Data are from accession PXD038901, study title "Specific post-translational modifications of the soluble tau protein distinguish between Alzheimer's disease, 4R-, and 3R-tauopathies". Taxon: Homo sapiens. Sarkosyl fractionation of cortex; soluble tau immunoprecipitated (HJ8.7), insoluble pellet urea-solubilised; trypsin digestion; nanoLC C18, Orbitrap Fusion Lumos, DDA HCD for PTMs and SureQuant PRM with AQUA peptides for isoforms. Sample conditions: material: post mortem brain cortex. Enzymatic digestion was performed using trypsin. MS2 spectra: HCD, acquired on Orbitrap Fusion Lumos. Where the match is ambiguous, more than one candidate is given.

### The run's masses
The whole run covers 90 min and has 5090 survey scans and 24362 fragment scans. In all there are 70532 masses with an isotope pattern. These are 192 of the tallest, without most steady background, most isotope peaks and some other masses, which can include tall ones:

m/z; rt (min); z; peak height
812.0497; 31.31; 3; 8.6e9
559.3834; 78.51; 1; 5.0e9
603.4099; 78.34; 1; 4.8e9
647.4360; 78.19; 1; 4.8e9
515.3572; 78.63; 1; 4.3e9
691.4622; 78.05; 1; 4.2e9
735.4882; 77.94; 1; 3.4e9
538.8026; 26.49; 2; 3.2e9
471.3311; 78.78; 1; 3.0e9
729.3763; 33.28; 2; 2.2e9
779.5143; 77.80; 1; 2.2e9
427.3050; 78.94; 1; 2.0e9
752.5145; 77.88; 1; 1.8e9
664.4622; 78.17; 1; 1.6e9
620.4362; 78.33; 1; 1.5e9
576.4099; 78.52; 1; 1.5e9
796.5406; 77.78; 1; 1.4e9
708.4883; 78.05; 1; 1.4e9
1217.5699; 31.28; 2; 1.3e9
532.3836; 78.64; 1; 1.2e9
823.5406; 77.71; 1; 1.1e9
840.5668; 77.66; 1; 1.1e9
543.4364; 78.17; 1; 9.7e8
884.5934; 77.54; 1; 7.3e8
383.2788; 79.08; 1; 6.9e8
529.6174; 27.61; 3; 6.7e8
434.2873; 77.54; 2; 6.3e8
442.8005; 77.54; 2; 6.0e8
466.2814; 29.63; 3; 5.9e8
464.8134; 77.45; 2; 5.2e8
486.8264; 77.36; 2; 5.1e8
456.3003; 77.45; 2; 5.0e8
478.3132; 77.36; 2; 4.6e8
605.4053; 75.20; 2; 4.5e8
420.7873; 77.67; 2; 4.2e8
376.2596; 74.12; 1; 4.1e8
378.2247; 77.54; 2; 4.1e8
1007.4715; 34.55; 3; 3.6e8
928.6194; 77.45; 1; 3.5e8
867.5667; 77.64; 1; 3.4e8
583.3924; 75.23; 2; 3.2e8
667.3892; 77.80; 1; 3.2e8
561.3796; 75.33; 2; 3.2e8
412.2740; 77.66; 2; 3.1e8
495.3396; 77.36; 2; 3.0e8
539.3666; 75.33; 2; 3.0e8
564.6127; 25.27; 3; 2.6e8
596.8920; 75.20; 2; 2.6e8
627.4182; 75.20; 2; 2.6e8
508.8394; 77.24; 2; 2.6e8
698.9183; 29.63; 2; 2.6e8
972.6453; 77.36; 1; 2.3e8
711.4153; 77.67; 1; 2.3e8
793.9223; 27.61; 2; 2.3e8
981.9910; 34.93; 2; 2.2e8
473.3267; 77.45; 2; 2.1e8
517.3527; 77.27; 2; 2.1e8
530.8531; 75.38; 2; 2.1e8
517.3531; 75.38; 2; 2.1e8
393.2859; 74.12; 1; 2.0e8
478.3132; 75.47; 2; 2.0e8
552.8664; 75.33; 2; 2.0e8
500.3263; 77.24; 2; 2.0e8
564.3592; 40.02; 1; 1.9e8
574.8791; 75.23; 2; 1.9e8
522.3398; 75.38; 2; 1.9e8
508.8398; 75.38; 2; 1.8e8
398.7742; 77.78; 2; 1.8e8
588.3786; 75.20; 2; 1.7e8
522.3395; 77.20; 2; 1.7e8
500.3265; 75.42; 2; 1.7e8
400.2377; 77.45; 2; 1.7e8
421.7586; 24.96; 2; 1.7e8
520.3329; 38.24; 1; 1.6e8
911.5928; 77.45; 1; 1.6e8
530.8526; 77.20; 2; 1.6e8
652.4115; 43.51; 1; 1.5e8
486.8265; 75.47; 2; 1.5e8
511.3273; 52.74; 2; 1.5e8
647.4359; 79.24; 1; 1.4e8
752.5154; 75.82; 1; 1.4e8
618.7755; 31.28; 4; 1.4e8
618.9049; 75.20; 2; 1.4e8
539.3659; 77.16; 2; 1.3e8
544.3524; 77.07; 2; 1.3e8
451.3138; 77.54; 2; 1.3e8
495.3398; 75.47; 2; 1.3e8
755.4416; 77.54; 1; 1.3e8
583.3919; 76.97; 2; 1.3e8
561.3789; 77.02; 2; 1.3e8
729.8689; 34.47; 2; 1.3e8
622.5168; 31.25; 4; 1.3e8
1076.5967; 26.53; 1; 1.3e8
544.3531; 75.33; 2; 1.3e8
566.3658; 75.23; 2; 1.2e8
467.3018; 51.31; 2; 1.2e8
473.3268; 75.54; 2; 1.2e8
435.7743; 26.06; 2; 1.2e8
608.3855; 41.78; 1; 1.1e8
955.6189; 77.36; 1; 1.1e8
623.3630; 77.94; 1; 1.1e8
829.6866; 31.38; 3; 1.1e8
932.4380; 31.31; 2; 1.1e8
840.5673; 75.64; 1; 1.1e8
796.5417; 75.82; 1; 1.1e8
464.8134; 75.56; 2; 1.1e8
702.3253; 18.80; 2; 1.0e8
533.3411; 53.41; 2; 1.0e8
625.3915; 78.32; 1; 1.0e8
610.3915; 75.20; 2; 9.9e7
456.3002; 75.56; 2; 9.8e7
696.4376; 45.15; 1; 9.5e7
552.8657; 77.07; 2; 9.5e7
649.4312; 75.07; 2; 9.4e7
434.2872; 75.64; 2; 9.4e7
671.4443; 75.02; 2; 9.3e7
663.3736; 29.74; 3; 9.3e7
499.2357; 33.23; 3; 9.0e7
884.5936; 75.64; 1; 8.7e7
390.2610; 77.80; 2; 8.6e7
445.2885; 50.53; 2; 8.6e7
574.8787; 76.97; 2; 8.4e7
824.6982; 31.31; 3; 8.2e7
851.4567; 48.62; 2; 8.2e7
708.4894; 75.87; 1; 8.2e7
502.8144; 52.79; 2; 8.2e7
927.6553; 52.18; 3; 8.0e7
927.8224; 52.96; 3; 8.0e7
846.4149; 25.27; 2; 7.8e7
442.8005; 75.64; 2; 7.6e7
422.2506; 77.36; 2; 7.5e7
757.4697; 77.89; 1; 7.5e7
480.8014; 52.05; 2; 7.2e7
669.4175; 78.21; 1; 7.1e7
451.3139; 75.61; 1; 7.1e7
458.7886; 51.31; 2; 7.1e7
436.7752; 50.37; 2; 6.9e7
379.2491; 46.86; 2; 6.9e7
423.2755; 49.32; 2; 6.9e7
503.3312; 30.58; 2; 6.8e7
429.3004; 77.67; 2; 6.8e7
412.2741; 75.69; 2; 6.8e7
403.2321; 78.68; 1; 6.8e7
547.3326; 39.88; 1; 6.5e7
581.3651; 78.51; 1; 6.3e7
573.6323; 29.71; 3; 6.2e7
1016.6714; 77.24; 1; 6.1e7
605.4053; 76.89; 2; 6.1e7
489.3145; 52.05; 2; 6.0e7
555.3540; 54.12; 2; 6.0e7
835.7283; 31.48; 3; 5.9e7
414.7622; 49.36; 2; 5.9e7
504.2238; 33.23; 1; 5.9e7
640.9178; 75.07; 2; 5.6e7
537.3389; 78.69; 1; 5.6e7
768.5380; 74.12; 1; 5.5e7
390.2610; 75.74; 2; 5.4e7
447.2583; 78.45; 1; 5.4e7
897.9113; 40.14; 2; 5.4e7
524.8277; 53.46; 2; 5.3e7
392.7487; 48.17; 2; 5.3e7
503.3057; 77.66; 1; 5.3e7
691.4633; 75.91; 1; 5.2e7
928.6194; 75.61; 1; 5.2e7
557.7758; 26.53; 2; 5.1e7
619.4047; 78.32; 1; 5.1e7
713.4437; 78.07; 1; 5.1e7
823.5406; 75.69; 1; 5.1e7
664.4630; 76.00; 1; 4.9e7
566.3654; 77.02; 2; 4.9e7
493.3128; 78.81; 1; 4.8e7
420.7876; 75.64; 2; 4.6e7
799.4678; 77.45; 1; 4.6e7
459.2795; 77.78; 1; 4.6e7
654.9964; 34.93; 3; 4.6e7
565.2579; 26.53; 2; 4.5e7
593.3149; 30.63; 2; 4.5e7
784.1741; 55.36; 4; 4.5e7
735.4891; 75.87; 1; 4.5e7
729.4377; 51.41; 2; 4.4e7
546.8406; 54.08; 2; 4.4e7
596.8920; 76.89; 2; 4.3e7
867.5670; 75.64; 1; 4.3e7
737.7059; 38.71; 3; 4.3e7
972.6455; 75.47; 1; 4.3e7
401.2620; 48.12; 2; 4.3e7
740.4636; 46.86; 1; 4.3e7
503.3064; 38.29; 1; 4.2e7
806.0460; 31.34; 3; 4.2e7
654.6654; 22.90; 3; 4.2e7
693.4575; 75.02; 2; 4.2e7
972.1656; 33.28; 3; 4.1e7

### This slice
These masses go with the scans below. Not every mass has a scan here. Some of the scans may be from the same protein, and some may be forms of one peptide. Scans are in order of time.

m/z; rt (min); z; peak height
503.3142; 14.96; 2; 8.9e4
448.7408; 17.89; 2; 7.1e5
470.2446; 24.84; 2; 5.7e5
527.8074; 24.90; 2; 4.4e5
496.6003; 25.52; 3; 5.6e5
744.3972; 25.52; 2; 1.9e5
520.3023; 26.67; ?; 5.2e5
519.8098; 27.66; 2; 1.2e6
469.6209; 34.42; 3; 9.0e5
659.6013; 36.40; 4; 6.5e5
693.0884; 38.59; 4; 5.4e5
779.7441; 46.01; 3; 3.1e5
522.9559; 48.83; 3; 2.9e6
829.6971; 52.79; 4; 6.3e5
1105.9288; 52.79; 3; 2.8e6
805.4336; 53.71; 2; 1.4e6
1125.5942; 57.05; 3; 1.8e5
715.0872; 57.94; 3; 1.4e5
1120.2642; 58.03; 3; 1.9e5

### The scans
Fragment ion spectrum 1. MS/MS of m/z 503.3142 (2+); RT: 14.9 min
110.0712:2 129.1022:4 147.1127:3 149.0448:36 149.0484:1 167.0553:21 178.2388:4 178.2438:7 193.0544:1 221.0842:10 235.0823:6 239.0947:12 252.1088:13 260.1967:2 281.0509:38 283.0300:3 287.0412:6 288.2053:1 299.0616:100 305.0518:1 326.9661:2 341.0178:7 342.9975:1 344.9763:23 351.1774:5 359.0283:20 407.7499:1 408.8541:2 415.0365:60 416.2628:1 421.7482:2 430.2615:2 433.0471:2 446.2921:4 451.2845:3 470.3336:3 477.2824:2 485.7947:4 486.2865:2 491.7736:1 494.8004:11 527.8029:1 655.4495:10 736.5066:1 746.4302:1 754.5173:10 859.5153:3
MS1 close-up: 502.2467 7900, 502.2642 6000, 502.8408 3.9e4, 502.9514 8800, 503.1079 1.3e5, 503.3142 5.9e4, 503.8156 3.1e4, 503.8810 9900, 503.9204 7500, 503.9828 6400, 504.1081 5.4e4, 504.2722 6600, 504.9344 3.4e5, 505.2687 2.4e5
What each peak is: {"110.0712": "imm. H", "129.1022": "y1-H2O", "147.1127": "y1", "235.0823": "b2-NH3", "252.1088": "b2", "260.1967": "y2", "351.1774": "b3", "421.7482": "b8-NH3²⁺", "430.2615": "b8²⁺", "446.2921": "y8²⁺", "470.3336": "y4", "494.8004": "p-NH3²⁺", "655.4495": "y6", "746.4302": "b7", "754.5173": "y7", "859.5153": "b8"}
Candidates: {"NHVGKPLLK": "firm"}

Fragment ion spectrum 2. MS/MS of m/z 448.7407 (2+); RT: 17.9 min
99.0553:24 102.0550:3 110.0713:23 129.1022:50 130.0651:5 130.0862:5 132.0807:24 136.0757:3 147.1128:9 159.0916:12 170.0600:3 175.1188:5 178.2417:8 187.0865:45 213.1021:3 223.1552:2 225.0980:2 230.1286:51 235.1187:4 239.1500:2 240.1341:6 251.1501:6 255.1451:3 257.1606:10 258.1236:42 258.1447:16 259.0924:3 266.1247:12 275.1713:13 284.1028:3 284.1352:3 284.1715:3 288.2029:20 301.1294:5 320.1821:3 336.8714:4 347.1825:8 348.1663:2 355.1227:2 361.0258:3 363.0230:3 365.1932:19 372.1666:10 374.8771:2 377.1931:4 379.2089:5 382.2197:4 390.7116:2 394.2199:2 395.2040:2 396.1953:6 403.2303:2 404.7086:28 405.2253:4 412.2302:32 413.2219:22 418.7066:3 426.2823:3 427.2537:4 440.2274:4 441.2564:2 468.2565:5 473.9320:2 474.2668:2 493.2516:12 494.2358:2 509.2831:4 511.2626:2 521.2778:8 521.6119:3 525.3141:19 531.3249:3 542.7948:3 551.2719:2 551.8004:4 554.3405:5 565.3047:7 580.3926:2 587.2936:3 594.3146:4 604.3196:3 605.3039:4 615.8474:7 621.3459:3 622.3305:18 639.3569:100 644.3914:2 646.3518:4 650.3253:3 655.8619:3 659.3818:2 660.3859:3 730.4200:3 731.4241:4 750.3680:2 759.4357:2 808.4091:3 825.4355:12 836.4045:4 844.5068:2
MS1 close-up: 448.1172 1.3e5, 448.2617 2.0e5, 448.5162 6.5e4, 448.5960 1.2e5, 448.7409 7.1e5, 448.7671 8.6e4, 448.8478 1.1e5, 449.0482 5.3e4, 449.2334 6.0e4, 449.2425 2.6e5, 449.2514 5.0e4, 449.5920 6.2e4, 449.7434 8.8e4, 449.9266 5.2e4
What each peak is: {"110.0713": "imm. H", "129.1022": "y1-H2O", "130.0862": "y1-NH3", "147.1128": "y1", "159.0916": "imm. W", "223.1552": "int. LH-CO", "230.1286": "a2", "251.1501": "int. LH", "257.1606": "y2-H2O", "258.1236": "b2", "258.1447": "y2-NH3", "266.1247": "int. HQ", "275.1713": "y2", "301.1294": "int. WN", "320.1821": "y5²⁺", "365.1932": "int. NLH", "372.1666": "b3", "379.2089": "int. LHQ", "394.2199": "y3-H2O", "395.2040": "y3-NH3", "404.7086": "y6-NH3²⁺", "412.2302": "y3", "413.2219": "y6²⁺", "440.2274": "p-NH3²⁺", "493.2516": "int. NLHQ", "525.3141": "y4", "551.2719": "int. WNLH", "622.3305": "y5-NH3", "639.3569": "y5", "750.3680": "b6", "808.4091": "y6-NH3", "825.4355": "y6"}
Candidates: {"AWNLHQK": "firm"}

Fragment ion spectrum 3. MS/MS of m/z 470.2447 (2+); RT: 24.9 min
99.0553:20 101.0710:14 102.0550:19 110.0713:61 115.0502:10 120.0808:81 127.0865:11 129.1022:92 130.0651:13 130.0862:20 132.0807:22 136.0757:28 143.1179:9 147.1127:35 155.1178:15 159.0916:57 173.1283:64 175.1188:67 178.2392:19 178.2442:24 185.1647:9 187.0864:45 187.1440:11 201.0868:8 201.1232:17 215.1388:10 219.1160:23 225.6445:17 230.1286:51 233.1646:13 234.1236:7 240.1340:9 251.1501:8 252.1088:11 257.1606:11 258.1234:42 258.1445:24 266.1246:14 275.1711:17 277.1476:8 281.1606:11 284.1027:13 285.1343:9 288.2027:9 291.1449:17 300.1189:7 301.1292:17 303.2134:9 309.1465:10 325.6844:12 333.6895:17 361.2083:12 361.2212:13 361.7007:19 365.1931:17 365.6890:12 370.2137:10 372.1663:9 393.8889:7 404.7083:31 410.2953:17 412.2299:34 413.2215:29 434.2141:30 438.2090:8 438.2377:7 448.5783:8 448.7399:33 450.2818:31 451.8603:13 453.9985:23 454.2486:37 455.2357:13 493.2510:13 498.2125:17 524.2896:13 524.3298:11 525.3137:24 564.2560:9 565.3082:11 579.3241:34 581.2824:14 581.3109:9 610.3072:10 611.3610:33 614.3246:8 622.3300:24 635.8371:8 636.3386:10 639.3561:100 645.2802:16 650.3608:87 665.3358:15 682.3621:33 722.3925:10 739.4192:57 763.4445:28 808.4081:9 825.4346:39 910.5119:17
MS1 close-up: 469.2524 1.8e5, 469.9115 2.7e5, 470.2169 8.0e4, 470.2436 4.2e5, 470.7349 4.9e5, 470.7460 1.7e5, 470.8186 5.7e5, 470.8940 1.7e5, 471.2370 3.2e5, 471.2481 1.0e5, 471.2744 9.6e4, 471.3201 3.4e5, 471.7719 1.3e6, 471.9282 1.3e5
Compared with scan 2, this peptide measures about 43.01 Da heavier. Shared peaks include that scan's y1, y2, y3, y4, y5, y6 and y6²⁺. Shifted by that mass: that scan's b2 to 301.1292.
What each peak is: {"101.0710": "imm. Q", "110.0713": "imm. H", "115.0502": "b1", "129.1022": "y1-H2O", "130.0862": "y1-NH3", "147.1127": "y1", "159.0916": "imm. W", "257.1606": "y2-H2O", "258.1445": "y2-NH3", "275.1711": "y2", "301.1292": "b2", "365.1931": "int. NLH", "404.7083": "y6-NH3²⁺", "412.2299": "y3", "413.2215": "y6²⁺", "493.2510": "int. NLHQ", "525.3137": "y4", "622.3300": "y5-NH3", "639.3561": "y5", "808.4081": "y6-NH3", "825.4346": "y6"}
Candidates: {"(+43.01)-AWNLHQK": "good"}

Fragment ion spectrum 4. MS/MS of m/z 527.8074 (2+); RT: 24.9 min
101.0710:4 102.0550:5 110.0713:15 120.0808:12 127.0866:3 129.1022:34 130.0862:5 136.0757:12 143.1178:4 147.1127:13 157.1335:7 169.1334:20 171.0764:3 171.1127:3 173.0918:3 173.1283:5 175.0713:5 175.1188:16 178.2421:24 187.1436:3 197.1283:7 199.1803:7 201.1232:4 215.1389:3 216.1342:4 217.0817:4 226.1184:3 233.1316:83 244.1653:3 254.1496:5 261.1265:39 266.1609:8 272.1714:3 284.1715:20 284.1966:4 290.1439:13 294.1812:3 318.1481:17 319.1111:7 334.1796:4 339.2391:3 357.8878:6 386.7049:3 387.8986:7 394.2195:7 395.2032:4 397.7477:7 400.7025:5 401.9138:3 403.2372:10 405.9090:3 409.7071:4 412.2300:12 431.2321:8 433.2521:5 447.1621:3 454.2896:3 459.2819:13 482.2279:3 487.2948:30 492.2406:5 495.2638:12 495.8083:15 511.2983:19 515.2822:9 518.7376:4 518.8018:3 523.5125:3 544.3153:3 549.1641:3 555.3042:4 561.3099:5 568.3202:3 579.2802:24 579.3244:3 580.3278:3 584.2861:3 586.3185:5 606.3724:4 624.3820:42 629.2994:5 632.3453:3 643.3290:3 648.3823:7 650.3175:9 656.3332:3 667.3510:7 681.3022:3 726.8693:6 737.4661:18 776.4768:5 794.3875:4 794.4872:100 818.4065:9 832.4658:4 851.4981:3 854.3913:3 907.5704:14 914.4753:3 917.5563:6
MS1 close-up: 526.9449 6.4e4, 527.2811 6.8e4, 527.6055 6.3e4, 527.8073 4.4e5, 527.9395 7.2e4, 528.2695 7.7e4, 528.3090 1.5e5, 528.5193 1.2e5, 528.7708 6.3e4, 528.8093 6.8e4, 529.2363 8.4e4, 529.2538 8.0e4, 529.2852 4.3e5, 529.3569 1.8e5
What each peak is: {"101.0710": "imm. Q", "110.0713": "imm. H", "129.1022": "y1-H2O", "130.0862": "y1-NH3", "143.1178": "int. LG-CO", "147.1127": "y1", "171.1127": "int. LG", "197.1283": "b2-CH4SO", "233.1316": "a2", "254.1496": "b3-CH4SO", "261.1265": "b2", "266.1609": "y2-H2O", "284.1715": "y2", "284.1966": "int. LGI", "318.1481": "b3", "394.2195": "y3-H2O", "395.2032": "y3-NH3", "397.7477": "y7²⁺", "403.2372": "a4", "412.2300": "y3", "431.2321": "b4", "454.2896": "y8²⁺", "495.8083": "p-CH4SO²⁺", "511.2983": "y4", "518.8018": "p-H2O²⁺", "544.3153": "b5", "624.3820": "y5", "737.4661": "y6", "794.4872": "y7", "907.5704": "y8"}
Candidates: {"M(+15.99)LGILVQHK": "firm"}

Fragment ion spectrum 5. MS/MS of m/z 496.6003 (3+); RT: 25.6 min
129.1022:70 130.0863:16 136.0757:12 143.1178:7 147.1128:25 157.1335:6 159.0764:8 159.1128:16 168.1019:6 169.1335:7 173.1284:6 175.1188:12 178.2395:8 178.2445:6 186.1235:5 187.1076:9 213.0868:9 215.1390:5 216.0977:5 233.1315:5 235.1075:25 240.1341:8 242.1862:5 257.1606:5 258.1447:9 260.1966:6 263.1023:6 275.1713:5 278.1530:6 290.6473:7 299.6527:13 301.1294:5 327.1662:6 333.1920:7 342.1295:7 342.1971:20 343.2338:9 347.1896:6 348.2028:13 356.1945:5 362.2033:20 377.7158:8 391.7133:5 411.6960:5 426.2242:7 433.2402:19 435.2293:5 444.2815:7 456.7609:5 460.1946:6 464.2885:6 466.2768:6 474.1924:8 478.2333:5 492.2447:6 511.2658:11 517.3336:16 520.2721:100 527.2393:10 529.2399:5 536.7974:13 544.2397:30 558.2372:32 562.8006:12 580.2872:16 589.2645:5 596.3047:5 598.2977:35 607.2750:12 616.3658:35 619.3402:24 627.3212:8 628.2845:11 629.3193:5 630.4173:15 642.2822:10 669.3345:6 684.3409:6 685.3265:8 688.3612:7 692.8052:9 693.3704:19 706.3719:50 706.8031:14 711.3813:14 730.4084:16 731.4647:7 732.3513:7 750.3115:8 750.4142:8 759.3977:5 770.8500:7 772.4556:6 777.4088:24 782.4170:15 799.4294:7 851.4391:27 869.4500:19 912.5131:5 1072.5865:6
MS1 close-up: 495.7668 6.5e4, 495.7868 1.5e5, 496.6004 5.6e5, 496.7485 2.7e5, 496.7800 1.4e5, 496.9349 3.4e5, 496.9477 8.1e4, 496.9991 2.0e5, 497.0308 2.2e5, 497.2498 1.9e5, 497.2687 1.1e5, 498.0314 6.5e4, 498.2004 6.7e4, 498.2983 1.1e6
What each peak is: {"129.1022": "y1-H2O", "130.0863": "y1-NH3", "136.0757": "imm. Y", "147.1128": "y1", "159.0764": "int. AS", "159.1128": "int. SV-CO", "187.1076": "int. SV", "216.0977": "int. SQ", "257.1606": "y2-H2O", "258.1447": "y2-NH3", "275.1713": "y2", "290.6473": "b5-H2O²⁺", "299.6527": "b5²⁺", "301.1294": "int. HY", "347.1896": "b6-H2O²⁺", "348.2028": "b3", "356.1945": "b6²⁺", "362.2033": "y3", "391.7133": "b7²⁺", "426.2242": "b8-H2O²⁺", "433.2402": "y4", "435.2293": "b8²⁺", "511.2658": "b4", "520.2721": "y5", "580.2872": "b5-H2O", "598.2977": "b5", "619.3402": "y6", "688.3612": "y7-H2O", "693.3704": "b6-H2O", "706.3719": "y7", "711.3813": "b6", "759.3977": "y8-H2O", "777.4088": "y8", "782.4170": "b7", "851.4391": "b8-H2O", "869.4500": "b8"}
Candidates: {"PLHYSIASVSASQK": "firm"}

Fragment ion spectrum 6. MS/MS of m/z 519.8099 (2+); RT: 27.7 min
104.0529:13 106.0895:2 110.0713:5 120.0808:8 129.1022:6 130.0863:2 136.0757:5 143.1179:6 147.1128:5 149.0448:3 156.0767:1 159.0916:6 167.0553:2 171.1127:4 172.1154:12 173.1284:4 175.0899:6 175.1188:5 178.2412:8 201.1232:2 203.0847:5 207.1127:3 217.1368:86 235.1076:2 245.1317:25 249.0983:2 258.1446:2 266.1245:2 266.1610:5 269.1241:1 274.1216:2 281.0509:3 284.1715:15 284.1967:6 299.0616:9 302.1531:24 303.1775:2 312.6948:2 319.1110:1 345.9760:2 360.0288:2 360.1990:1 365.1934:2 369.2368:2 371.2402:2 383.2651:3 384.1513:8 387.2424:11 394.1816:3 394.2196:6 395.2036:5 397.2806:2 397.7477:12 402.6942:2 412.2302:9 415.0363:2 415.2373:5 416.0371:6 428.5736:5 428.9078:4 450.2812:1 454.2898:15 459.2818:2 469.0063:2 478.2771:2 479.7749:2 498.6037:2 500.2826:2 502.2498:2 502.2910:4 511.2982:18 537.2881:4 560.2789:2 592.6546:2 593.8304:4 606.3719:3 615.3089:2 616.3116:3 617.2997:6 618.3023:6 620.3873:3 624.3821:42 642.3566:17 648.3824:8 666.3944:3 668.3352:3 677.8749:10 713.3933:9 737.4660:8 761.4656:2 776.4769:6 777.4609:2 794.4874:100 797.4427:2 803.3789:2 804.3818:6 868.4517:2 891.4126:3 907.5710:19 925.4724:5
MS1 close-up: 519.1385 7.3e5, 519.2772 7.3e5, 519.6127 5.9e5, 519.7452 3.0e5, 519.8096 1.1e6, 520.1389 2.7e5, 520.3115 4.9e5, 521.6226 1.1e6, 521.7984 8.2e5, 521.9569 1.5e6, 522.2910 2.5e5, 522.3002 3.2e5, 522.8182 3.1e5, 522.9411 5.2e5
Relative to scan 4, the neutral mass is about 16.00 Da lighter. Shared peaks include that scan's y3, y4, y5, y6, y7, y7²⁺, y8 and y8²⁺. Moved by the same mass: scan 4's b2 to 245.1317, b3 to 302.1531, b4 to 415.2373.
What each peak is: {"104.0529": "imm. M", "110.0713": "imm. H", "129.1022": "y1-H2O", "130.0863": "y1-NH3", "143.1179": "int. LG-CO", "147.1128": "y1", "171.1127": "int. LG", "217.1368": "a2", "245.1317": "b2", "266.1245": "int. QH", "266.1610": "y2-H2O", "284.1715": "y2", "284.1967": "int. LGI", "302.1531": "b3", "312.6948": "y5²⁺", "365.1934": "int. VQH", "369.2368": "y6²⁺", "383.2651": "int. GILV", "387.2424": "a4", "394.2196": "y3-H2O", "395.2036": "y3-NH3", "397.2806": "int. LGIL", "397.7477": "y7²⁺", "412.2302": "y3", "415.2373": "b4", "454.2898": "y8²⁺", "478.2771": "int. LVQH", "511.2982": "y4", "624.3821": "y5", "737.4660": "y6", "777.4609": "y7-NH3", "794.4874": "y7", "907.5710": "y8"}
Candidates: {"MLGILVQHK": "firm"}

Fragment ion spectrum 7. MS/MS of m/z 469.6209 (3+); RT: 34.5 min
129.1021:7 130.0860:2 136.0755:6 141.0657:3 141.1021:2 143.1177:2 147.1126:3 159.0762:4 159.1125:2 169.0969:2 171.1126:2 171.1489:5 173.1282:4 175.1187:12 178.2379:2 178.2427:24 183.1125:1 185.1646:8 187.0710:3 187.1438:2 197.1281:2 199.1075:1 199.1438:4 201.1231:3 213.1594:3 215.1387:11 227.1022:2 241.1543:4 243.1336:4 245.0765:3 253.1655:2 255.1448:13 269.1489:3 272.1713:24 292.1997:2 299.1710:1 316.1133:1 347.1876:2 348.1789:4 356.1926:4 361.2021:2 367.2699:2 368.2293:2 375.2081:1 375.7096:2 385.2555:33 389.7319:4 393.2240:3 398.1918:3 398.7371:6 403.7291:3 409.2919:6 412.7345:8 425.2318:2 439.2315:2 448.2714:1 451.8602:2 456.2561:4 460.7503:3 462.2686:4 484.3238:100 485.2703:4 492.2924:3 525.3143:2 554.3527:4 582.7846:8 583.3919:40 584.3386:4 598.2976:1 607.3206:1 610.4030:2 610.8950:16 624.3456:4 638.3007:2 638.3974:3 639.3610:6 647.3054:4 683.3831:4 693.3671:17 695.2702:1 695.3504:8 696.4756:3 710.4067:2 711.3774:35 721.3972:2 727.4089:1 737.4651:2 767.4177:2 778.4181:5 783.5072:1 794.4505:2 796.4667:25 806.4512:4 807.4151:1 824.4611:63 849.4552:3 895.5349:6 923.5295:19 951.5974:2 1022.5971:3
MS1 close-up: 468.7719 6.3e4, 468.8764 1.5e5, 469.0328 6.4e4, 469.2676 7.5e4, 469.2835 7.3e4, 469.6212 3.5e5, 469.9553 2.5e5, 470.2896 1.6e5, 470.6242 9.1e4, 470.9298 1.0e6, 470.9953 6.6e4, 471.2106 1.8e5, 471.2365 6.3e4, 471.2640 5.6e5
What each peak is: {"141.1021": "int. PA-CO", "159.0762": "a2", "169.0969": "int. PA", "171.1489": "int. VV-CO", "173.1282": "int. SL-CO", "175.1187": "y1", "183.1125": "int. SL-H2O", "185.1646": "int. LV-CO", "187.0710": "b2", "199.1438": "int. VV", "201.1231": "int. SL", "213.1594": "int. LV", "215.1387": "int. EL-CO", "243.1336": "int. EL", "255.1448": "y2-NH3", "272.1713": "y2", "292.1997": "y5²⁺", "347.1876": "b7-H2O²⁺", "356.1926": "b7²⁺", "368.2293": "y3-NH3", "385.2555": "y3", "403.7291": "b8-H2O²⁺", "412.7345": "b8²⁺", "439.2315": "b4-NH3", "456.2561": "b4", "462.2686": "b9²⁺", "484.3238": "y4", "554.3527": "y10²⁺", "583.3919": "y5", "607.3206": "b6-NH3", "610.8950": "y11²⁺", "624.3456": "b6", "683.3831": "a7", "693.3671": "b7-H2O", "696.4756": "y6", "711.3774": "b7", "783.5072": "y7", "796.4667": "a8", "806.4512": "b8-H2O", "824.4611": "b8", "895.5349": "a9", "923.5295": "b9", "951.5974": "y9", "1022.5971": "b10"}
Candidates: {"GELRPASLVVLPR": "firm"}

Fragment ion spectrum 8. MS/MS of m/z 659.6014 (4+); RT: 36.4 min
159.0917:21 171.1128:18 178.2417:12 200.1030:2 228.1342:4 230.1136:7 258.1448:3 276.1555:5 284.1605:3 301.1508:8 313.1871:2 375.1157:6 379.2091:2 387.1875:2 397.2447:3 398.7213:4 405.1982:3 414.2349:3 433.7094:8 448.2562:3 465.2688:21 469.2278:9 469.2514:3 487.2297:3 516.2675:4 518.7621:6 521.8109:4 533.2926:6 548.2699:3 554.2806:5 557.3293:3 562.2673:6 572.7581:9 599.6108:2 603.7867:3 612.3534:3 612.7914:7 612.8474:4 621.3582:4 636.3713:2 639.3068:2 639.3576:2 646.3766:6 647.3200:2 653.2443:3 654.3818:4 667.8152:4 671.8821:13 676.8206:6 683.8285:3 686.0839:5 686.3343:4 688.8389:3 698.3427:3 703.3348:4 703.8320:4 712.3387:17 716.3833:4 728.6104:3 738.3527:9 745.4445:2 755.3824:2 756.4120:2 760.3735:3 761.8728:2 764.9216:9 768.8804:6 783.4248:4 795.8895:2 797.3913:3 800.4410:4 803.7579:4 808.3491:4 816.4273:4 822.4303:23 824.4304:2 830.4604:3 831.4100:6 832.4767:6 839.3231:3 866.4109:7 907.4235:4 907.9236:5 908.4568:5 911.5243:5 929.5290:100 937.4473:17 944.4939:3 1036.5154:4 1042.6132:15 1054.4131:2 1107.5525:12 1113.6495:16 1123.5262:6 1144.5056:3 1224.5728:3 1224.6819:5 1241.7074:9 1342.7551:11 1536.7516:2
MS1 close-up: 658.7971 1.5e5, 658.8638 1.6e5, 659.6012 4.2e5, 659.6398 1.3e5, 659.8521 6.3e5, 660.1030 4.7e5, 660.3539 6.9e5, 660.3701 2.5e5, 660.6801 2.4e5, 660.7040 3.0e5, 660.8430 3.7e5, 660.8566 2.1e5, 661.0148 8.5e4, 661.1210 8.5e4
What each peak is: {"159.0917": "imm. W", "171.1128": "b2", "200.1030": "int. QA", "228.1342": "b3", "230.1136": "int. TQ", "258.1448": "y2-H2O", "276.1555": "y2", "284.1605": "int. PSV", "301.1508": "int. TQA", "313.1871": "int. QAL", "387.1875": "y3-H2O", "397.2447": "int. LPSV", "405.1982": "y3", "414.2349": "int. TQAL", "448.2562": "y12³⁺", "465.2688": "y8²⁺", "487.2297": "int. QAWT", "516.2675": "y4-NH3", "518.7621": "b11²⁺", "521.8109": "y9²⁺", "533.2926": "y4", "554.2806": "b12²⁺", "557.3293": "y10²⁺", "612.3534": "y11-H2O²⁺", "612.8474": "y11-NH3²⁺", "621.3582": "y11²⁺", "639.3576": "b7", "646.3766": "y5", "647.3200": "b13²⁺", "654.3818": "int. PSVIKE", "671.8821": "y12²⁺", "688.8389": "b14-H2O²⁺", "745.4445": "y6", "756.4120": "y13-NH3²⁺", "761.8728": "b15²⁺", "764.9216": "y13²⁺", "797.3913": "b16²⁺", "800.4410": "y14²⁺", "822.4303": "y23³⁺", "832.4767": "y7", "908.4568": "b10", "911.5243": "y8-H2O", "929.5290": "y8", "1036.5154": "b11", "1042.6132": "y9", "1107.5525": "b12", "1113.6495": "y10", "1224.6819": "y11-NH3", "1241.7074": "y11", "1342.7551": "y12"}
Candidates: {"AVGPSRAPGDQAWTQALPSVIKEEK": "firm"}

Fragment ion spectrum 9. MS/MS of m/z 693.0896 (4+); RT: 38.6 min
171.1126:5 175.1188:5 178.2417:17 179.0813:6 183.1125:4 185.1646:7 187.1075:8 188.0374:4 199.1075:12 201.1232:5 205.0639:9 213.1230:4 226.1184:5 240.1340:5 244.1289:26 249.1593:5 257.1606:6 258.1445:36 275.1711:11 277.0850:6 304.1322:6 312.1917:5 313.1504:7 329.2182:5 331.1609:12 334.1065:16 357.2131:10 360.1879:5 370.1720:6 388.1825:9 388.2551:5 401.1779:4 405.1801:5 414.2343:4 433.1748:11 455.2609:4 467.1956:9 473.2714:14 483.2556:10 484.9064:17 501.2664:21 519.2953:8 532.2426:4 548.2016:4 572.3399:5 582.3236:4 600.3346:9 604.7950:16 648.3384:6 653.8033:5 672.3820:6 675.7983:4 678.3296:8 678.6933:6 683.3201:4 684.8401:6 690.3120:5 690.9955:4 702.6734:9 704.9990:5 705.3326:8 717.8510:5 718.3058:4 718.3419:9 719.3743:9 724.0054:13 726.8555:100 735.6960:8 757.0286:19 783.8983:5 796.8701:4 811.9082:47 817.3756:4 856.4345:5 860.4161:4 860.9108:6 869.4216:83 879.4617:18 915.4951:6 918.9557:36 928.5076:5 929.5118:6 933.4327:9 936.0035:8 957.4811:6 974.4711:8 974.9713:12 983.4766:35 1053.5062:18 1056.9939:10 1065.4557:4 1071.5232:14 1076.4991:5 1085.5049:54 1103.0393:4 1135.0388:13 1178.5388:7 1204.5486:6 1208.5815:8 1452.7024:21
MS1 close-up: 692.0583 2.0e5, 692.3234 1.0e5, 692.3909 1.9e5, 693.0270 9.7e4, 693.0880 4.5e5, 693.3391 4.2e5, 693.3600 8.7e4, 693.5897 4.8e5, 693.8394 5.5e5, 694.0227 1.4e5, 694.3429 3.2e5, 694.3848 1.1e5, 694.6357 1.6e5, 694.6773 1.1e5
What each peak is: {"171.1126": "int. GI", "187.1075": "int. VS", "205.0639": "int. GM(+15.99)", "226.1184": "b3-H2O", "244.1289": "b3", "257.1606": "y2-H2O", "258.1445": "y2-NH3", "275.1711": "y2", "277.0850": "int. M(+15.99)E", "304.1322": "int. VGM(+15.99)", "313.1504": "b4-H2O", "331.1609": "b4", "334.1065": "int. GM(+15.99)E", "357.2131": "int. VSGI", "360.1879": "y6²⁺", "370.1720": "b5-H2O", "388.1825": "b5", "388.2551": "y3", "433.1748": "int. VGM(+15.99)E", "473.2714": "a6", "483.2556": "b6-H2O", "484.9064": "y12³⁺", "501.2664": "b6", "519.2953": "y4", "572.3399": "a7", "582.3236": "b7-H2O", "600.3346": "b7", "604.7950": "y10²⁺", "648.3384": "y5", "678.3296": "y11²⁺", "704.9990": "y18³⁺", "705.3326": "y18³⁺ 13C", "717.8510": "y12-H2O²⁺", "718.3419": "y12-NH3²⁺", "719.3743": "y6", "724.0054": "y19³⁺", "726.8555": "y12²⁺", "757.0286": "y20³⁺", "811.9082": "y14²⁺", "856.4345": "y7", "860.4161": "y15-H2O²⁺", "860.9108": "y15-NH3²⁺", "869.4216": "y15²⁺", "918.9557": "y16²⁺", "933.4327": "b10", "957.4811": "y8", "974.4711": "y17-H2O²⁺", "974.9713": "y17-NH3²⁺", "983.4766": "y17²⁺", "1053.5062": "y9-H2O", "1056.9939": "y18²⁺", "1071.5232": "y9", "1076.4991": "y19-H2O²⁺", "1085.5049": "y19²⁺", "1103.0393": "y20-CH4SO²⁺", "1135.0388": "y20²⁺", "1204.5486": "b13", "1208.5815": "y10", "1452.7024": "y12"}
Candidates: {"SGVSGIVGM(+15.99)EVDGLPFHNTHAEMIQK": "firm"}

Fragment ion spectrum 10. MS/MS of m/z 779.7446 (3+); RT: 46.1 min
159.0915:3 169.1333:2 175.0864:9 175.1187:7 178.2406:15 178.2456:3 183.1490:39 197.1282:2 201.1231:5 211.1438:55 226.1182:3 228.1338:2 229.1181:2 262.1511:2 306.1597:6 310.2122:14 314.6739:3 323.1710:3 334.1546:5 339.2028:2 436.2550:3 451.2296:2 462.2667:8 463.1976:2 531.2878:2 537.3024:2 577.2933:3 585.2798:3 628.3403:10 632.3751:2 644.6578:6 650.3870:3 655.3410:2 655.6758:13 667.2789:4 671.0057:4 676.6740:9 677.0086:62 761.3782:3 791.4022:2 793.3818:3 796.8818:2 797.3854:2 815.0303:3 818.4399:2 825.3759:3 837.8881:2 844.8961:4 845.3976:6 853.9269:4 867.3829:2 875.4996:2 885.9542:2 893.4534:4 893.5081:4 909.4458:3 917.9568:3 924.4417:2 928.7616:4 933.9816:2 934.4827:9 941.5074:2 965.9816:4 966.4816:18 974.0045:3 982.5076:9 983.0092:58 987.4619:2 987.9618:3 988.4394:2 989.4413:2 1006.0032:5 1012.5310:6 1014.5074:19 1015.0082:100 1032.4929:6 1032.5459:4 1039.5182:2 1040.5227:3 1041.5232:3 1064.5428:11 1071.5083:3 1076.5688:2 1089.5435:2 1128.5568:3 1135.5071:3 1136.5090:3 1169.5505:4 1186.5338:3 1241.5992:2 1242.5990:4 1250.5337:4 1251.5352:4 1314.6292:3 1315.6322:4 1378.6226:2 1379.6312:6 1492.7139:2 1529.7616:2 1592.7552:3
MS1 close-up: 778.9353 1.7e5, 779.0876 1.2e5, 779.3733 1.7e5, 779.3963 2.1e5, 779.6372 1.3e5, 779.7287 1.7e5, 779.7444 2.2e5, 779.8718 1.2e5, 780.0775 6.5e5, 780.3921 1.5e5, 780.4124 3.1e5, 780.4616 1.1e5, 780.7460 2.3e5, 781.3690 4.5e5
What each peak is: {"175.1187": "y1", "183.1490": "a2", "211.1438": "b2", "262.1511": "y2", "310.2122": "b3", "323.1710": "int. PPQ", "339.2028": "int. PQL", "436.2550": "int. PPQL", "462.2667": "y4", "537.3024": "int. PPQLT", "577.2933": "y5", "632.3751": "b6", "650.3870": "int. PPQLTI", "676.6740": "y17³⁺", "761.3782": "y7-CH4SO", "796.8818": "y13²⁺", "797.3854": "y13²⁺ 13C", "825.3759": "y7", "924.4417": "y8-CH4SO", "933.9816": "y16-CH4SO²⁺", "965.9816": "y16²⁺", "982.5076": "y17-CH4SO²⁺", "988.4394": "y8", "989.4413": "y8 13C", "1006.0032": "y17-NH3²⁺", "1014.5074": "y17²⁺", "1071.5083": "y9-CH4SO", "1135.5071": "y9", "1136.5090": "y9 13C", "1186.5338": "y10-CH4SO", "1250.5337": "y10", "1251.5352": "y10 13C", "1314.6292": "y11-CH4SO", "1315.6322": "y11-CH4SO 13C", "1378.6226": "y11", "1592.7552": "y13"}
Candidates: {"PLVPPQLTIKDFYM(+15.99)TDSISR": "firm"}

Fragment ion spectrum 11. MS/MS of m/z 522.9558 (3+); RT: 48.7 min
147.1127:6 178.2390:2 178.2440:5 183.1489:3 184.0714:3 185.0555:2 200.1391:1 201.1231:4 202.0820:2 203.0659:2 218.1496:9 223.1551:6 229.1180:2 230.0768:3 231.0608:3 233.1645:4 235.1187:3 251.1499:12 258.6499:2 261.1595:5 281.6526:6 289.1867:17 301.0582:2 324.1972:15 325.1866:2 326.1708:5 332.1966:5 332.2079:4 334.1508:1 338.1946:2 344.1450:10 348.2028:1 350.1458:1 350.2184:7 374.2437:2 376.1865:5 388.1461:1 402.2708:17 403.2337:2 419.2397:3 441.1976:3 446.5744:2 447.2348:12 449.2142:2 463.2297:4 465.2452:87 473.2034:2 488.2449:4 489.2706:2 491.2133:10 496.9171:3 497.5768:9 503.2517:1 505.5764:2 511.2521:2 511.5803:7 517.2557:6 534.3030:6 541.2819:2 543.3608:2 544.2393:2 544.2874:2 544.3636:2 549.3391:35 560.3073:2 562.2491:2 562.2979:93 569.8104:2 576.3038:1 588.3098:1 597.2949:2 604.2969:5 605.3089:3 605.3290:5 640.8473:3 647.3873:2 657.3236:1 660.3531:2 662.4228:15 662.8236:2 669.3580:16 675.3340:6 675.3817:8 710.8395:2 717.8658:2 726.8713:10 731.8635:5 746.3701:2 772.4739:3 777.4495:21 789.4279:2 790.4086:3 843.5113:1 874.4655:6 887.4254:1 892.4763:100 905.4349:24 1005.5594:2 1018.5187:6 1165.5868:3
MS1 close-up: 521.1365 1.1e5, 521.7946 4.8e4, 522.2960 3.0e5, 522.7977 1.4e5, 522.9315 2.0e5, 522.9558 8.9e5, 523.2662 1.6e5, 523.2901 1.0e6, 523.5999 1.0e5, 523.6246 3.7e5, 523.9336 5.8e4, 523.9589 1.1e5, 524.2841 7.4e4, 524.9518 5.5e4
What each peak is: {"147.1127": "y1", "200.1391": "y2-H2O", "201.1231": "y2-NH3", "203.0659": "int. DD-CO", "218.1496": "y2", "223.1551": "a2", "229.1180": "int. ID", "231.0608": "int. DD", "233.1645": "int. LF-CO", "251.1499": "b2", "261.1595": "int. LF", "281.6526": "b5²⁺", "289.1867": "y3", "326.1708": "int. DPI", "332.1966": "int. FLA", "332.2079": "b3-H2O", "338.1946": "b6²⁺", "344.1450": "int. IDD", "350.2184": "b3", "374.2437": "int. LFL", "376.1865": "int. DLF", "402.2708": "y4", "403.2337": "int. FLAA", "441.1976": "int. DPID", "447.2348": "b4-H2O", "465.2452": "b4", "489.2706": "int. DLFL", "491.2133": "int. DDLF", "534.3030": "a5", "544.2874": "b5-H2O", "549.3391": "y5", "562.2979": "b5", "647.3873": "a6", "662.4228": "y6", "675.3817": "b6", "777.4495": "y7", "790.4086": "b7", "874.4655": "y8-H2O", "887.4254": "b8-H2O", "892.4763": "y8", "905.4349": "b8", "1005.5594": "y9", "1018.5187": "b9", "1165.5868": "b10"}
Candidates: {"HLVDPIDDLFLAAK": "firm"}

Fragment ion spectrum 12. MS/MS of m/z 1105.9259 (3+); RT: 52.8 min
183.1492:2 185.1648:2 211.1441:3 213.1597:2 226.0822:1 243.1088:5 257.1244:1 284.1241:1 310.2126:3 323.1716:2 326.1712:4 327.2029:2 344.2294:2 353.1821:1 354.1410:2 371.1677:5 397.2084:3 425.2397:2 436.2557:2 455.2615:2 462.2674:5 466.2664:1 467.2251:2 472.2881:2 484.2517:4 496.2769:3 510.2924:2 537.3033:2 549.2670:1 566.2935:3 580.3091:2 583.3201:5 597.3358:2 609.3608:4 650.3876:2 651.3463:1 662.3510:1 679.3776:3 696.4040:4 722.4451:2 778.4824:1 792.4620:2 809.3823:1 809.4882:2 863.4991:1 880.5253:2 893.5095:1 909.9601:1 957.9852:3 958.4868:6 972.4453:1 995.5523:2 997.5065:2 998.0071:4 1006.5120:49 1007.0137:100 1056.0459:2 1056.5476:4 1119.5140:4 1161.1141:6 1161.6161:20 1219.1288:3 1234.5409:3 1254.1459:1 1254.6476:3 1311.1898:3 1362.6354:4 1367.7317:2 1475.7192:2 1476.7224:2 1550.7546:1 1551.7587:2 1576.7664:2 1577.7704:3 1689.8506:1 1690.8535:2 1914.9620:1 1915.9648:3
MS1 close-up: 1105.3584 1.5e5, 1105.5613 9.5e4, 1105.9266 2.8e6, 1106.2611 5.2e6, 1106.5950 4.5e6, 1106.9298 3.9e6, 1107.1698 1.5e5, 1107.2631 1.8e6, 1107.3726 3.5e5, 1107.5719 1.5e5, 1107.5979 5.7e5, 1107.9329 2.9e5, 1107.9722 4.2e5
What each peak is: {"185.1648": "a2", "213.1597": "b2", "284.1241": "int. ADP", "310.2126": "int. PLV", "323.1716": "int. PPQ", "326.1712": "int. DPL", "327.2029": "b3", "371.1677": "int. NQQ", "397.2084": "int. LADP", "425.2397": "int. DPLV", "436.2557": "int. PPQL", "455.2615": "b4", "462.2674": "y4", "484.2517": "int. NQQL", "537.3033": "int. PPQLT", "566.2935": "b5-NH3", "583.3201": "b5", "650.3876": "int. PPQLTI", "679.3776": "b6-NH3", "696.4040": "b6", "792.4620": "b7-NH3", "809.3823": "y7", "809.4882": "b7", "863.4991": "b8-NH3", "880.5253": "b8", "957.9852": "y16²⁺", "958.4868": "y16²⁺ 13C", "972.4453": "y8", "995.5523": "b9", "997.5065": "y17-H2O²⁺", "998.0071": "y17-NH3²⁺", "1006.5120": "y17²⁺", "1007.0137": "y17²⁺ 13C", "1056.0459": "y18²⁺", "1119.5140": "y9", "1161.1141": "y20²⁺", "1234.5409": "y10", "1254.1459": "y22²⁺", "1362.6354": "y11", "1475.7192": "y12", "1476.7224": "y12 13C", "1576.7664": "y13", "1577.7704": "y13 13C", "1689.8506": "y14", "1690.8535": "y14 13C", "1914.9620": "y16", "1915.9648": "y16 13C"}
Candidates: {"LVNQQLLADPLVPPQLTIKDFYMTDSISR": "firm"}

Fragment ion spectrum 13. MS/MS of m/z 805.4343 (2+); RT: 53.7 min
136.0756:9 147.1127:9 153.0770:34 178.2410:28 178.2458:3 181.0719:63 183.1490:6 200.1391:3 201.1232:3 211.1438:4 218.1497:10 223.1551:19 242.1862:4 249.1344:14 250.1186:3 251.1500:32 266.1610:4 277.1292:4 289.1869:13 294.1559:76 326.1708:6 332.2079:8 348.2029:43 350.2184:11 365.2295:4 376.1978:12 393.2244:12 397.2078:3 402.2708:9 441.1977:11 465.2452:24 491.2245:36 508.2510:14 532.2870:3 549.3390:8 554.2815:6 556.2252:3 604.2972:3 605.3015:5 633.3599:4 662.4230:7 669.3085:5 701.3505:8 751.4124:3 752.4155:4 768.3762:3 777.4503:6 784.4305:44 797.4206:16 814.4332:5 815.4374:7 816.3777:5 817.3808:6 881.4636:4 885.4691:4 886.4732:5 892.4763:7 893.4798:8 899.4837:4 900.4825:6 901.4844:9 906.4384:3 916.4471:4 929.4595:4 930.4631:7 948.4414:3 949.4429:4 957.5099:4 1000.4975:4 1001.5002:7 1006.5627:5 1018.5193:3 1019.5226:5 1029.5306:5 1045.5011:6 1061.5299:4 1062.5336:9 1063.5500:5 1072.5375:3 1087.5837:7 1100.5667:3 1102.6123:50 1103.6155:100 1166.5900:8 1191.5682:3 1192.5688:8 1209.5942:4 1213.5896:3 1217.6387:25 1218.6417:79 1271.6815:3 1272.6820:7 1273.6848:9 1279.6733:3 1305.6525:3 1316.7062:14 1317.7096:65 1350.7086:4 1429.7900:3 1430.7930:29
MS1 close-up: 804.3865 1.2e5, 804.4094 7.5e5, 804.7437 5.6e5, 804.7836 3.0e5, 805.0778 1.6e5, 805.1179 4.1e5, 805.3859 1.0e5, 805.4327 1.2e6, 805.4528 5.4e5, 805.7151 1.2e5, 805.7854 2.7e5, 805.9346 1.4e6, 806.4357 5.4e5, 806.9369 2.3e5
Relative to scan 11, this peptide measures about 43.01 Da heavier. Shared peaks include that scan's y1, y2, y3, y4, y5, y6, y7 and y8. Shifted by that mass: that scan's b2 to 294.1559, b3 to 393.2244, b4 to 508.2510, b5 to 605.3015, b8 to 948.4414.
What each peak is: {"147.1127": "y1", "153.0770": "a1", "181.0719": "b1", "200.1391": "y2-H2O", "201.1232": "y2-NH3", "218.1497": "y2", "266.1610": "a2", "289.1869": "y3", "294.1559": "b2", "326.1708": "int. DPI", "365.2295": "a3", "393.2244": "b3", "402.2708": "y4", "441.1977": "int. DPID", "508.2510": "b4", "549.3390": "y5", "554.2815": "int. PIDDL", "605.3015": "b5", "662.4230": "y6", "701.3505": "int. PIDDLF", "777.4503": "y7", "892.4763": "y8", "893.4798": "y8 13C", "948.4414": "b8", "1061.5299": "b9", "1102.6123": "y10", "1217.6387": "y11", "1316.7062": "y12", "1429.7900": "y13"}
Candidates: {"(+43.01)-HLVDPIDDLFLAAK": "good"}

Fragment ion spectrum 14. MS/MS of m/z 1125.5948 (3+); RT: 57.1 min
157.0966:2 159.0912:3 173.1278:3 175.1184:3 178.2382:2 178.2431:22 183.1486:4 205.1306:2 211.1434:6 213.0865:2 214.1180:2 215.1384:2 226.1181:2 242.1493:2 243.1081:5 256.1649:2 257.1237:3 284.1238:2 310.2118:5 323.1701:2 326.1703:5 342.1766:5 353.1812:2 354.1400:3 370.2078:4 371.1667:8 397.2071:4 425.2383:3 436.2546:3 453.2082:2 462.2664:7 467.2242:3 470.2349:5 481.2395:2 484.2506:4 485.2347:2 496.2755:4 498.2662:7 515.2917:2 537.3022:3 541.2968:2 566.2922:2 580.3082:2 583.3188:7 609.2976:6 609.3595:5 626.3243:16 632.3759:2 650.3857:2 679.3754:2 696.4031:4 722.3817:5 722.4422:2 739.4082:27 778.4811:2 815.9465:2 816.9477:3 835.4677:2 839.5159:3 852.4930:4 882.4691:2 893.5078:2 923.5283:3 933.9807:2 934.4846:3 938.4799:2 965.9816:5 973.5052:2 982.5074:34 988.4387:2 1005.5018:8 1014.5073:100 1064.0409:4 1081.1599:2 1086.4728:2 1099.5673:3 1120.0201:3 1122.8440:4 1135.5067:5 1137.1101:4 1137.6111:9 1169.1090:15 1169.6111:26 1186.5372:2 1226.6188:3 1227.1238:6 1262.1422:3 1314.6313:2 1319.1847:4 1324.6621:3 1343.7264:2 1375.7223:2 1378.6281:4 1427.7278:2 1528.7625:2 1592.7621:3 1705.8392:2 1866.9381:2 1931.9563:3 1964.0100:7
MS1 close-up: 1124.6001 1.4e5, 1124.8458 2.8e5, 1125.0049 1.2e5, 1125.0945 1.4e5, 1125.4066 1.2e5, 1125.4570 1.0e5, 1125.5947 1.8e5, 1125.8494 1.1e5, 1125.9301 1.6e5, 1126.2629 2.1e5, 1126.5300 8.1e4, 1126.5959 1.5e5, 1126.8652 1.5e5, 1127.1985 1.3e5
Relative to scan 10, the neutral mass is about 1037.55 Da heavier. Recurring here: that scan's y1, y4, y8, y9, y11, y13, y16²⁺ and y17²⁺.
What each peak is: {"157.0966": "b1", "175.1184": "y1", "183.1486": "int. PL-CO", "211.1434": "int. PL", "213.0865": "int. DP", "214.1180": "int. VN", "215.1384": "int. LT", "226.1181": "int. PQ", "242.1493": "int. QL", "243.1081": "int. NQ", "256.1649": "b2", "257.1237": "int. QQ", "284.1238": "int. ADP", "310.2118": "int. PLV", "323.1701": "int. PPQ", "326.1703": "int. DPL", "342.1766": "int. VNQ", "353.1812": "b3-NH3", "370.2078": "b3", "371.1667": "int. NQQ", "397.2071": "int. LADP", "425.2383": "int. DPLV", "436.2546": "int. PPQL", "462.2664": "y4", "470.2349": "int. VNQQ", "481.2395": "b4-NH3", "484.2506": "int. NQQL", "498.2662": "b4", "537.3022": "int. PPQLT", "609.2976": "b5-NH3", "626.3243": "b5", "632.3759": "int. PLVPPQ", "650.3857": "int. PPQLTI", "722.3817": "b6-NH3", "739.4082": "b6", "835.4677": "b7-NH3", "852.4930": "b7", "923.5283": "b8", "933.9807": "y16-CH4SO²⁺", "934.4846": "y16-CH4SO²⁺ 13C", "965.9816": "y16²⁺", "982.5074": "y17-CH4SO²⁺", "988.4387": "y8", "1005.5018": "y17-H2O²⁺", "1014.5073": "y17²⁺", "1064.0409": "y18²⁺", "1135.5067": "y9", "1137.1101": "y20-CH4SO²⁺", "1137.6111": "y20-CH4SO²⁺ 13C", "1169.1090": "y20²⁺", "1169.6111": "y20²⁺ 13C", "1186.5372": "y10-CH4SO", "1226.6188": "y21²⁺", "1227.1238": "y21²⁺ 13C", "1262.1422": "y22²⁺", "1314.6313": "y11-CH4SO", "1378.6281": "y11", "1528.7625": "y13-CH4SO", "1592.7621": "y13", "1705.8392": "y14", "1964.0100": "y17-CH4SO"}
Candidates: {"(+43.01)-LVNQQLLADPLVPPQLTIKDFYM(+15.99)TDSISR": "good"}

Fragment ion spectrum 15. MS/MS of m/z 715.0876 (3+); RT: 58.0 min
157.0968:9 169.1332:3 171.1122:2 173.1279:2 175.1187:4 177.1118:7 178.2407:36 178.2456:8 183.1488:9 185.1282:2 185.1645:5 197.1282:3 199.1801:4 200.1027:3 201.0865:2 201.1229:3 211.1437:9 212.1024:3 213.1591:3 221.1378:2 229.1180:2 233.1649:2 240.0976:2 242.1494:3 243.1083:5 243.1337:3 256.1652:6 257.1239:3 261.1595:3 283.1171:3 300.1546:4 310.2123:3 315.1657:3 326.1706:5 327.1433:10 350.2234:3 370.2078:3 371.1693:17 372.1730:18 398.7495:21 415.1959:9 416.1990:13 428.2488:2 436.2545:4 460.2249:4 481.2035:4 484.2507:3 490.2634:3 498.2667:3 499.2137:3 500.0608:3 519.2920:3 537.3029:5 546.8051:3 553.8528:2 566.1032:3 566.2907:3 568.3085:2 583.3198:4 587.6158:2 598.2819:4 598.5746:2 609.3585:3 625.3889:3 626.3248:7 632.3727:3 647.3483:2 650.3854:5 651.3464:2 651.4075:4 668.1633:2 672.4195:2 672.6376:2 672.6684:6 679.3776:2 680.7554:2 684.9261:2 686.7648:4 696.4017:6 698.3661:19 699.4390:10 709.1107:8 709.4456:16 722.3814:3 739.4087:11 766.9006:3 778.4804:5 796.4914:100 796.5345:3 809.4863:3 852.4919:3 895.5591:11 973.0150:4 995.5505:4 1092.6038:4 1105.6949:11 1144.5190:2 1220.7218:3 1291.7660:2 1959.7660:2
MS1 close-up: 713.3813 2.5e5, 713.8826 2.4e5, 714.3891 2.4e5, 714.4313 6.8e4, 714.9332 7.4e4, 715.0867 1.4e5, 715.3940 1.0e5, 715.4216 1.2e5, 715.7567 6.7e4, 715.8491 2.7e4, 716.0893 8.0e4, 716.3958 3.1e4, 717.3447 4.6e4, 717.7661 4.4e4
Compared with scan 14, the neutral mass is about 1231.52 Da lighter. Recurring here: scan 14's b1, b2, b3, b4, b5, b6 and b7. Moved by the same mass, divided by the ion's charge: that scan's y16²⁺ to 350.2234 (y6²⁺ here), y17²⁺ to 398.7495 (y7²⁺ here).
What each peak is: {"157.0968": "b1", "256.1652": "b2", "300.1546": "int. LAD", "310.2123": "int. PLV", "326.1706": "int. DPL", "350.2234": "y6²⁺", "370.2078": "b3", "371.1693": "int. NQQ", "398.7495": "y7²⁺", "436.2545": "int. PPQL", "484.2507": "int. NQQL", "498.2667": "b4", "537.3029": "int. PPQLT", "626.3248": "b5", "632.3727": "int. PLVPPQ", "650.3854": "int. PPQLTI", "699.4390": "y6", "722.3814": "b6-NH3", "739.4087": "b6", "778.4804": "y7-H2O", "796.4914": "y7", "852.4919": "b7", "895.5591": "y8", "1105.6949": "y10", "1220.7218": "y11", "1291.7660": "y12"}
Candidates: {"(+43.01)-LVNQQLLADPLVPPQLTIK": "good"}

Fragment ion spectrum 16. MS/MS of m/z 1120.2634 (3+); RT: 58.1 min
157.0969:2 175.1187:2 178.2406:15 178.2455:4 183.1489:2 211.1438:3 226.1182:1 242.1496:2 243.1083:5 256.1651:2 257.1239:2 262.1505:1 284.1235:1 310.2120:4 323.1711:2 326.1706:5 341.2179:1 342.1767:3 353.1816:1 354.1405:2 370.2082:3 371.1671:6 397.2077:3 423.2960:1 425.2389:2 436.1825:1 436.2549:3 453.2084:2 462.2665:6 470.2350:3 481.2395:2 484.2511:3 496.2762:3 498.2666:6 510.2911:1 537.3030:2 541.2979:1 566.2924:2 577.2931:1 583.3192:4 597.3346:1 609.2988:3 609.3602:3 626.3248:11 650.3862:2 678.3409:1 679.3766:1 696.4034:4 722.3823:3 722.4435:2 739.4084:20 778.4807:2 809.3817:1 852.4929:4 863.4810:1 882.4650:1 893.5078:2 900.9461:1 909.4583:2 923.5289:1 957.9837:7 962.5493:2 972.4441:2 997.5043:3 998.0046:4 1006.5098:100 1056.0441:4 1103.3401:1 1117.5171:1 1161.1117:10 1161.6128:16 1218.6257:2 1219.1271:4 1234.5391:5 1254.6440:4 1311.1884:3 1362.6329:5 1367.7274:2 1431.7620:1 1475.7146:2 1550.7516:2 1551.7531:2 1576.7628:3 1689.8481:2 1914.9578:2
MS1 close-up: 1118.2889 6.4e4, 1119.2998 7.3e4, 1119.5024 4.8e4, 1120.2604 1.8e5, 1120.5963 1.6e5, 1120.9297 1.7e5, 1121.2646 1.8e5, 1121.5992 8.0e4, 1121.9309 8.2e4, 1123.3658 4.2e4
Relative to scan 14, the neutral mass is about 15.99 Da lighter. Shared peaks include that scan's b3, b4, b5, b6, b7, b8, y1 and y4. Shifted by that mass, divided by the ion's charge: scan 14's y8 to 972.4441, y11 to 1362.6329, y13 to 1576.7628, y14 to 1689.8481, y16²⁺ to 957.9837.
What each peak is: {"157.0969": "b1", "175.1187": "y1", "183.1489": "int. PL-CO", "211.1438": "int. PL", "226.1182": "int. PQ", "242.1496": "int. QL", "243.1083": "int. NQ", "256.1651": "b2", "257.1239": "int. QQ", "262.1505": "y2", "284.1235": "int. ADP", "310.2120": "int. PLV", "323.1711": "int. PPQ", "326.1706": "int. DPL", "342.1767": "int. VNQ", "353.1816": "b3-NH3", "370.2082": "b3", "371.1671": "int. NQQ", "397.2077": "int. LADP", "425.2389": "int. DPLV", "436.2549": "int. PPQL", "462.2665": "y4", "470.2350": "int. VNQQ", "481.2395": "b4-NH3", "484.2511": "int. NQQL", "498.2666": "b4", "537.3030": "int. PPQLT", "577.2931": "y5", "609.2988": "b5-NH3", "626.3248": "b5", "650.3862": "int. PPQLTI", "678.3409": "y6", "722.3823": "b6-NH3", "739.4084": "b6", "809.3817": "y7", "852.4929": "b7", "900.9461": "y15-NH3²⁺", "909.4583": "y15²⁺", "923.5289": "b8", "957.9837": "y16²⁺", "972.4441": "y8", "997.5043": "y17-H2O²⁺", "998.0046": "y17-NH3²⁺", "1006.5098": "y17²⁺", "1056.0441": "y18²⁺", "1161.1117": "y20²⁺", "1161.6128": "y20²⁺ 13C", "1218.6257": "y21²⁺", "1219.1271": "y21²⁺ 13C", "1234.5391": "y10", "1362.6329": "y11", "1475.7146": "y12", "1576.7628": "y13", "1689.8481": "y14", "1914.9578": "y16"}
Candidates: {"(+43.01)-LVNQQLLADPLVPPQLTIKDFYMTDSISR": "good"}

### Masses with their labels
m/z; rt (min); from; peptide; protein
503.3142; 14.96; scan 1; NHVGKPLLK; FAM98A (or a close relative)
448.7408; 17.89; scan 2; AWNLHQK; DGLUCY
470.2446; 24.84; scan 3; (+43.01)-AWNLHQK; DGLUCY
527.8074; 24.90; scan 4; M(+15.99)LGILVQHK; DGLUCY
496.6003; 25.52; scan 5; PLHYSIASVSASQK; DGLUCY
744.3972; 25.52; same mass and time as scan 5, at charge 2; PLHYSIASVSASQK; DGLUCY
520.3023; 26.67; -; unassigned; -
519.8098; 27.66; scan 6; MLGILVQHK; DGLUCY
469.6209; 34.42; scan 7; GELRPASLVVLPR; DGLUCY
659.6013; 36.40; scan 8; AVGPSRAPGDQAWTQALPSVIKEEK; DGLUCY
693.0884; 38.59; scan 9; SGVSGIVGM(+15.99)EVDGLPFHNTHAEMIQK; DGLUCY
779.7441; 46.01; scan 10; PLVPPQLTIKDFYM(+15.99)TDSISR; NDUFS1
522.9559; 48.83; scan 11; HLVDPIDDLFLAAK; DGLUCY
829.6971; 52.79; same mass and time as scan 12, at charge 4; LVNQQLLADPLVPPQLTIKDFYMTDSISR; NDUFS1
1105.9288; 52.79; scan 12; LVNQQLLADPLVPPQLTIKDFYMTDSISR; NDUFS1
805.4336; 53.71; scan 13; (+43.01)-HLVDPIDDLFLAAK; DGLUCY
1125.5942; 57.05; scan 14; (+43.01)-LVNQQLLADPLVPPQLTIKDFYM(+15.99)TDSISR; NDUFS1
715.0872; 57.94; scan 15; (+43.01)-LVNQQLLADPLVPPQLTIK; NDUFS1
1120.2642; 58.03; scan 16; (+43.01)-LVNQQLLADPLVPPQLTIKDFYMTDSISR; NDUFS1

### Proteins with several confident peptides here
- Scans 2, 3, 4, 5, 6, 7, 8, 9, 11 and 13: 7 peptides of D-glutamate cyclase, mitochondrial (DGLUCY, Q7Z3D6). These scans cover residues 34-46, 281-294, 379-385, 455-468, 546-579 and 582-607 of its 616 residues.
- Scans 10, 12, 14, 15 and 16: 3 peptides of NADH-ubiquinone oxidoreductase 75 kDa subunit, mitochondrial (NDUFS1, P28331). These scans cover residues 674-702 of its 727 residues.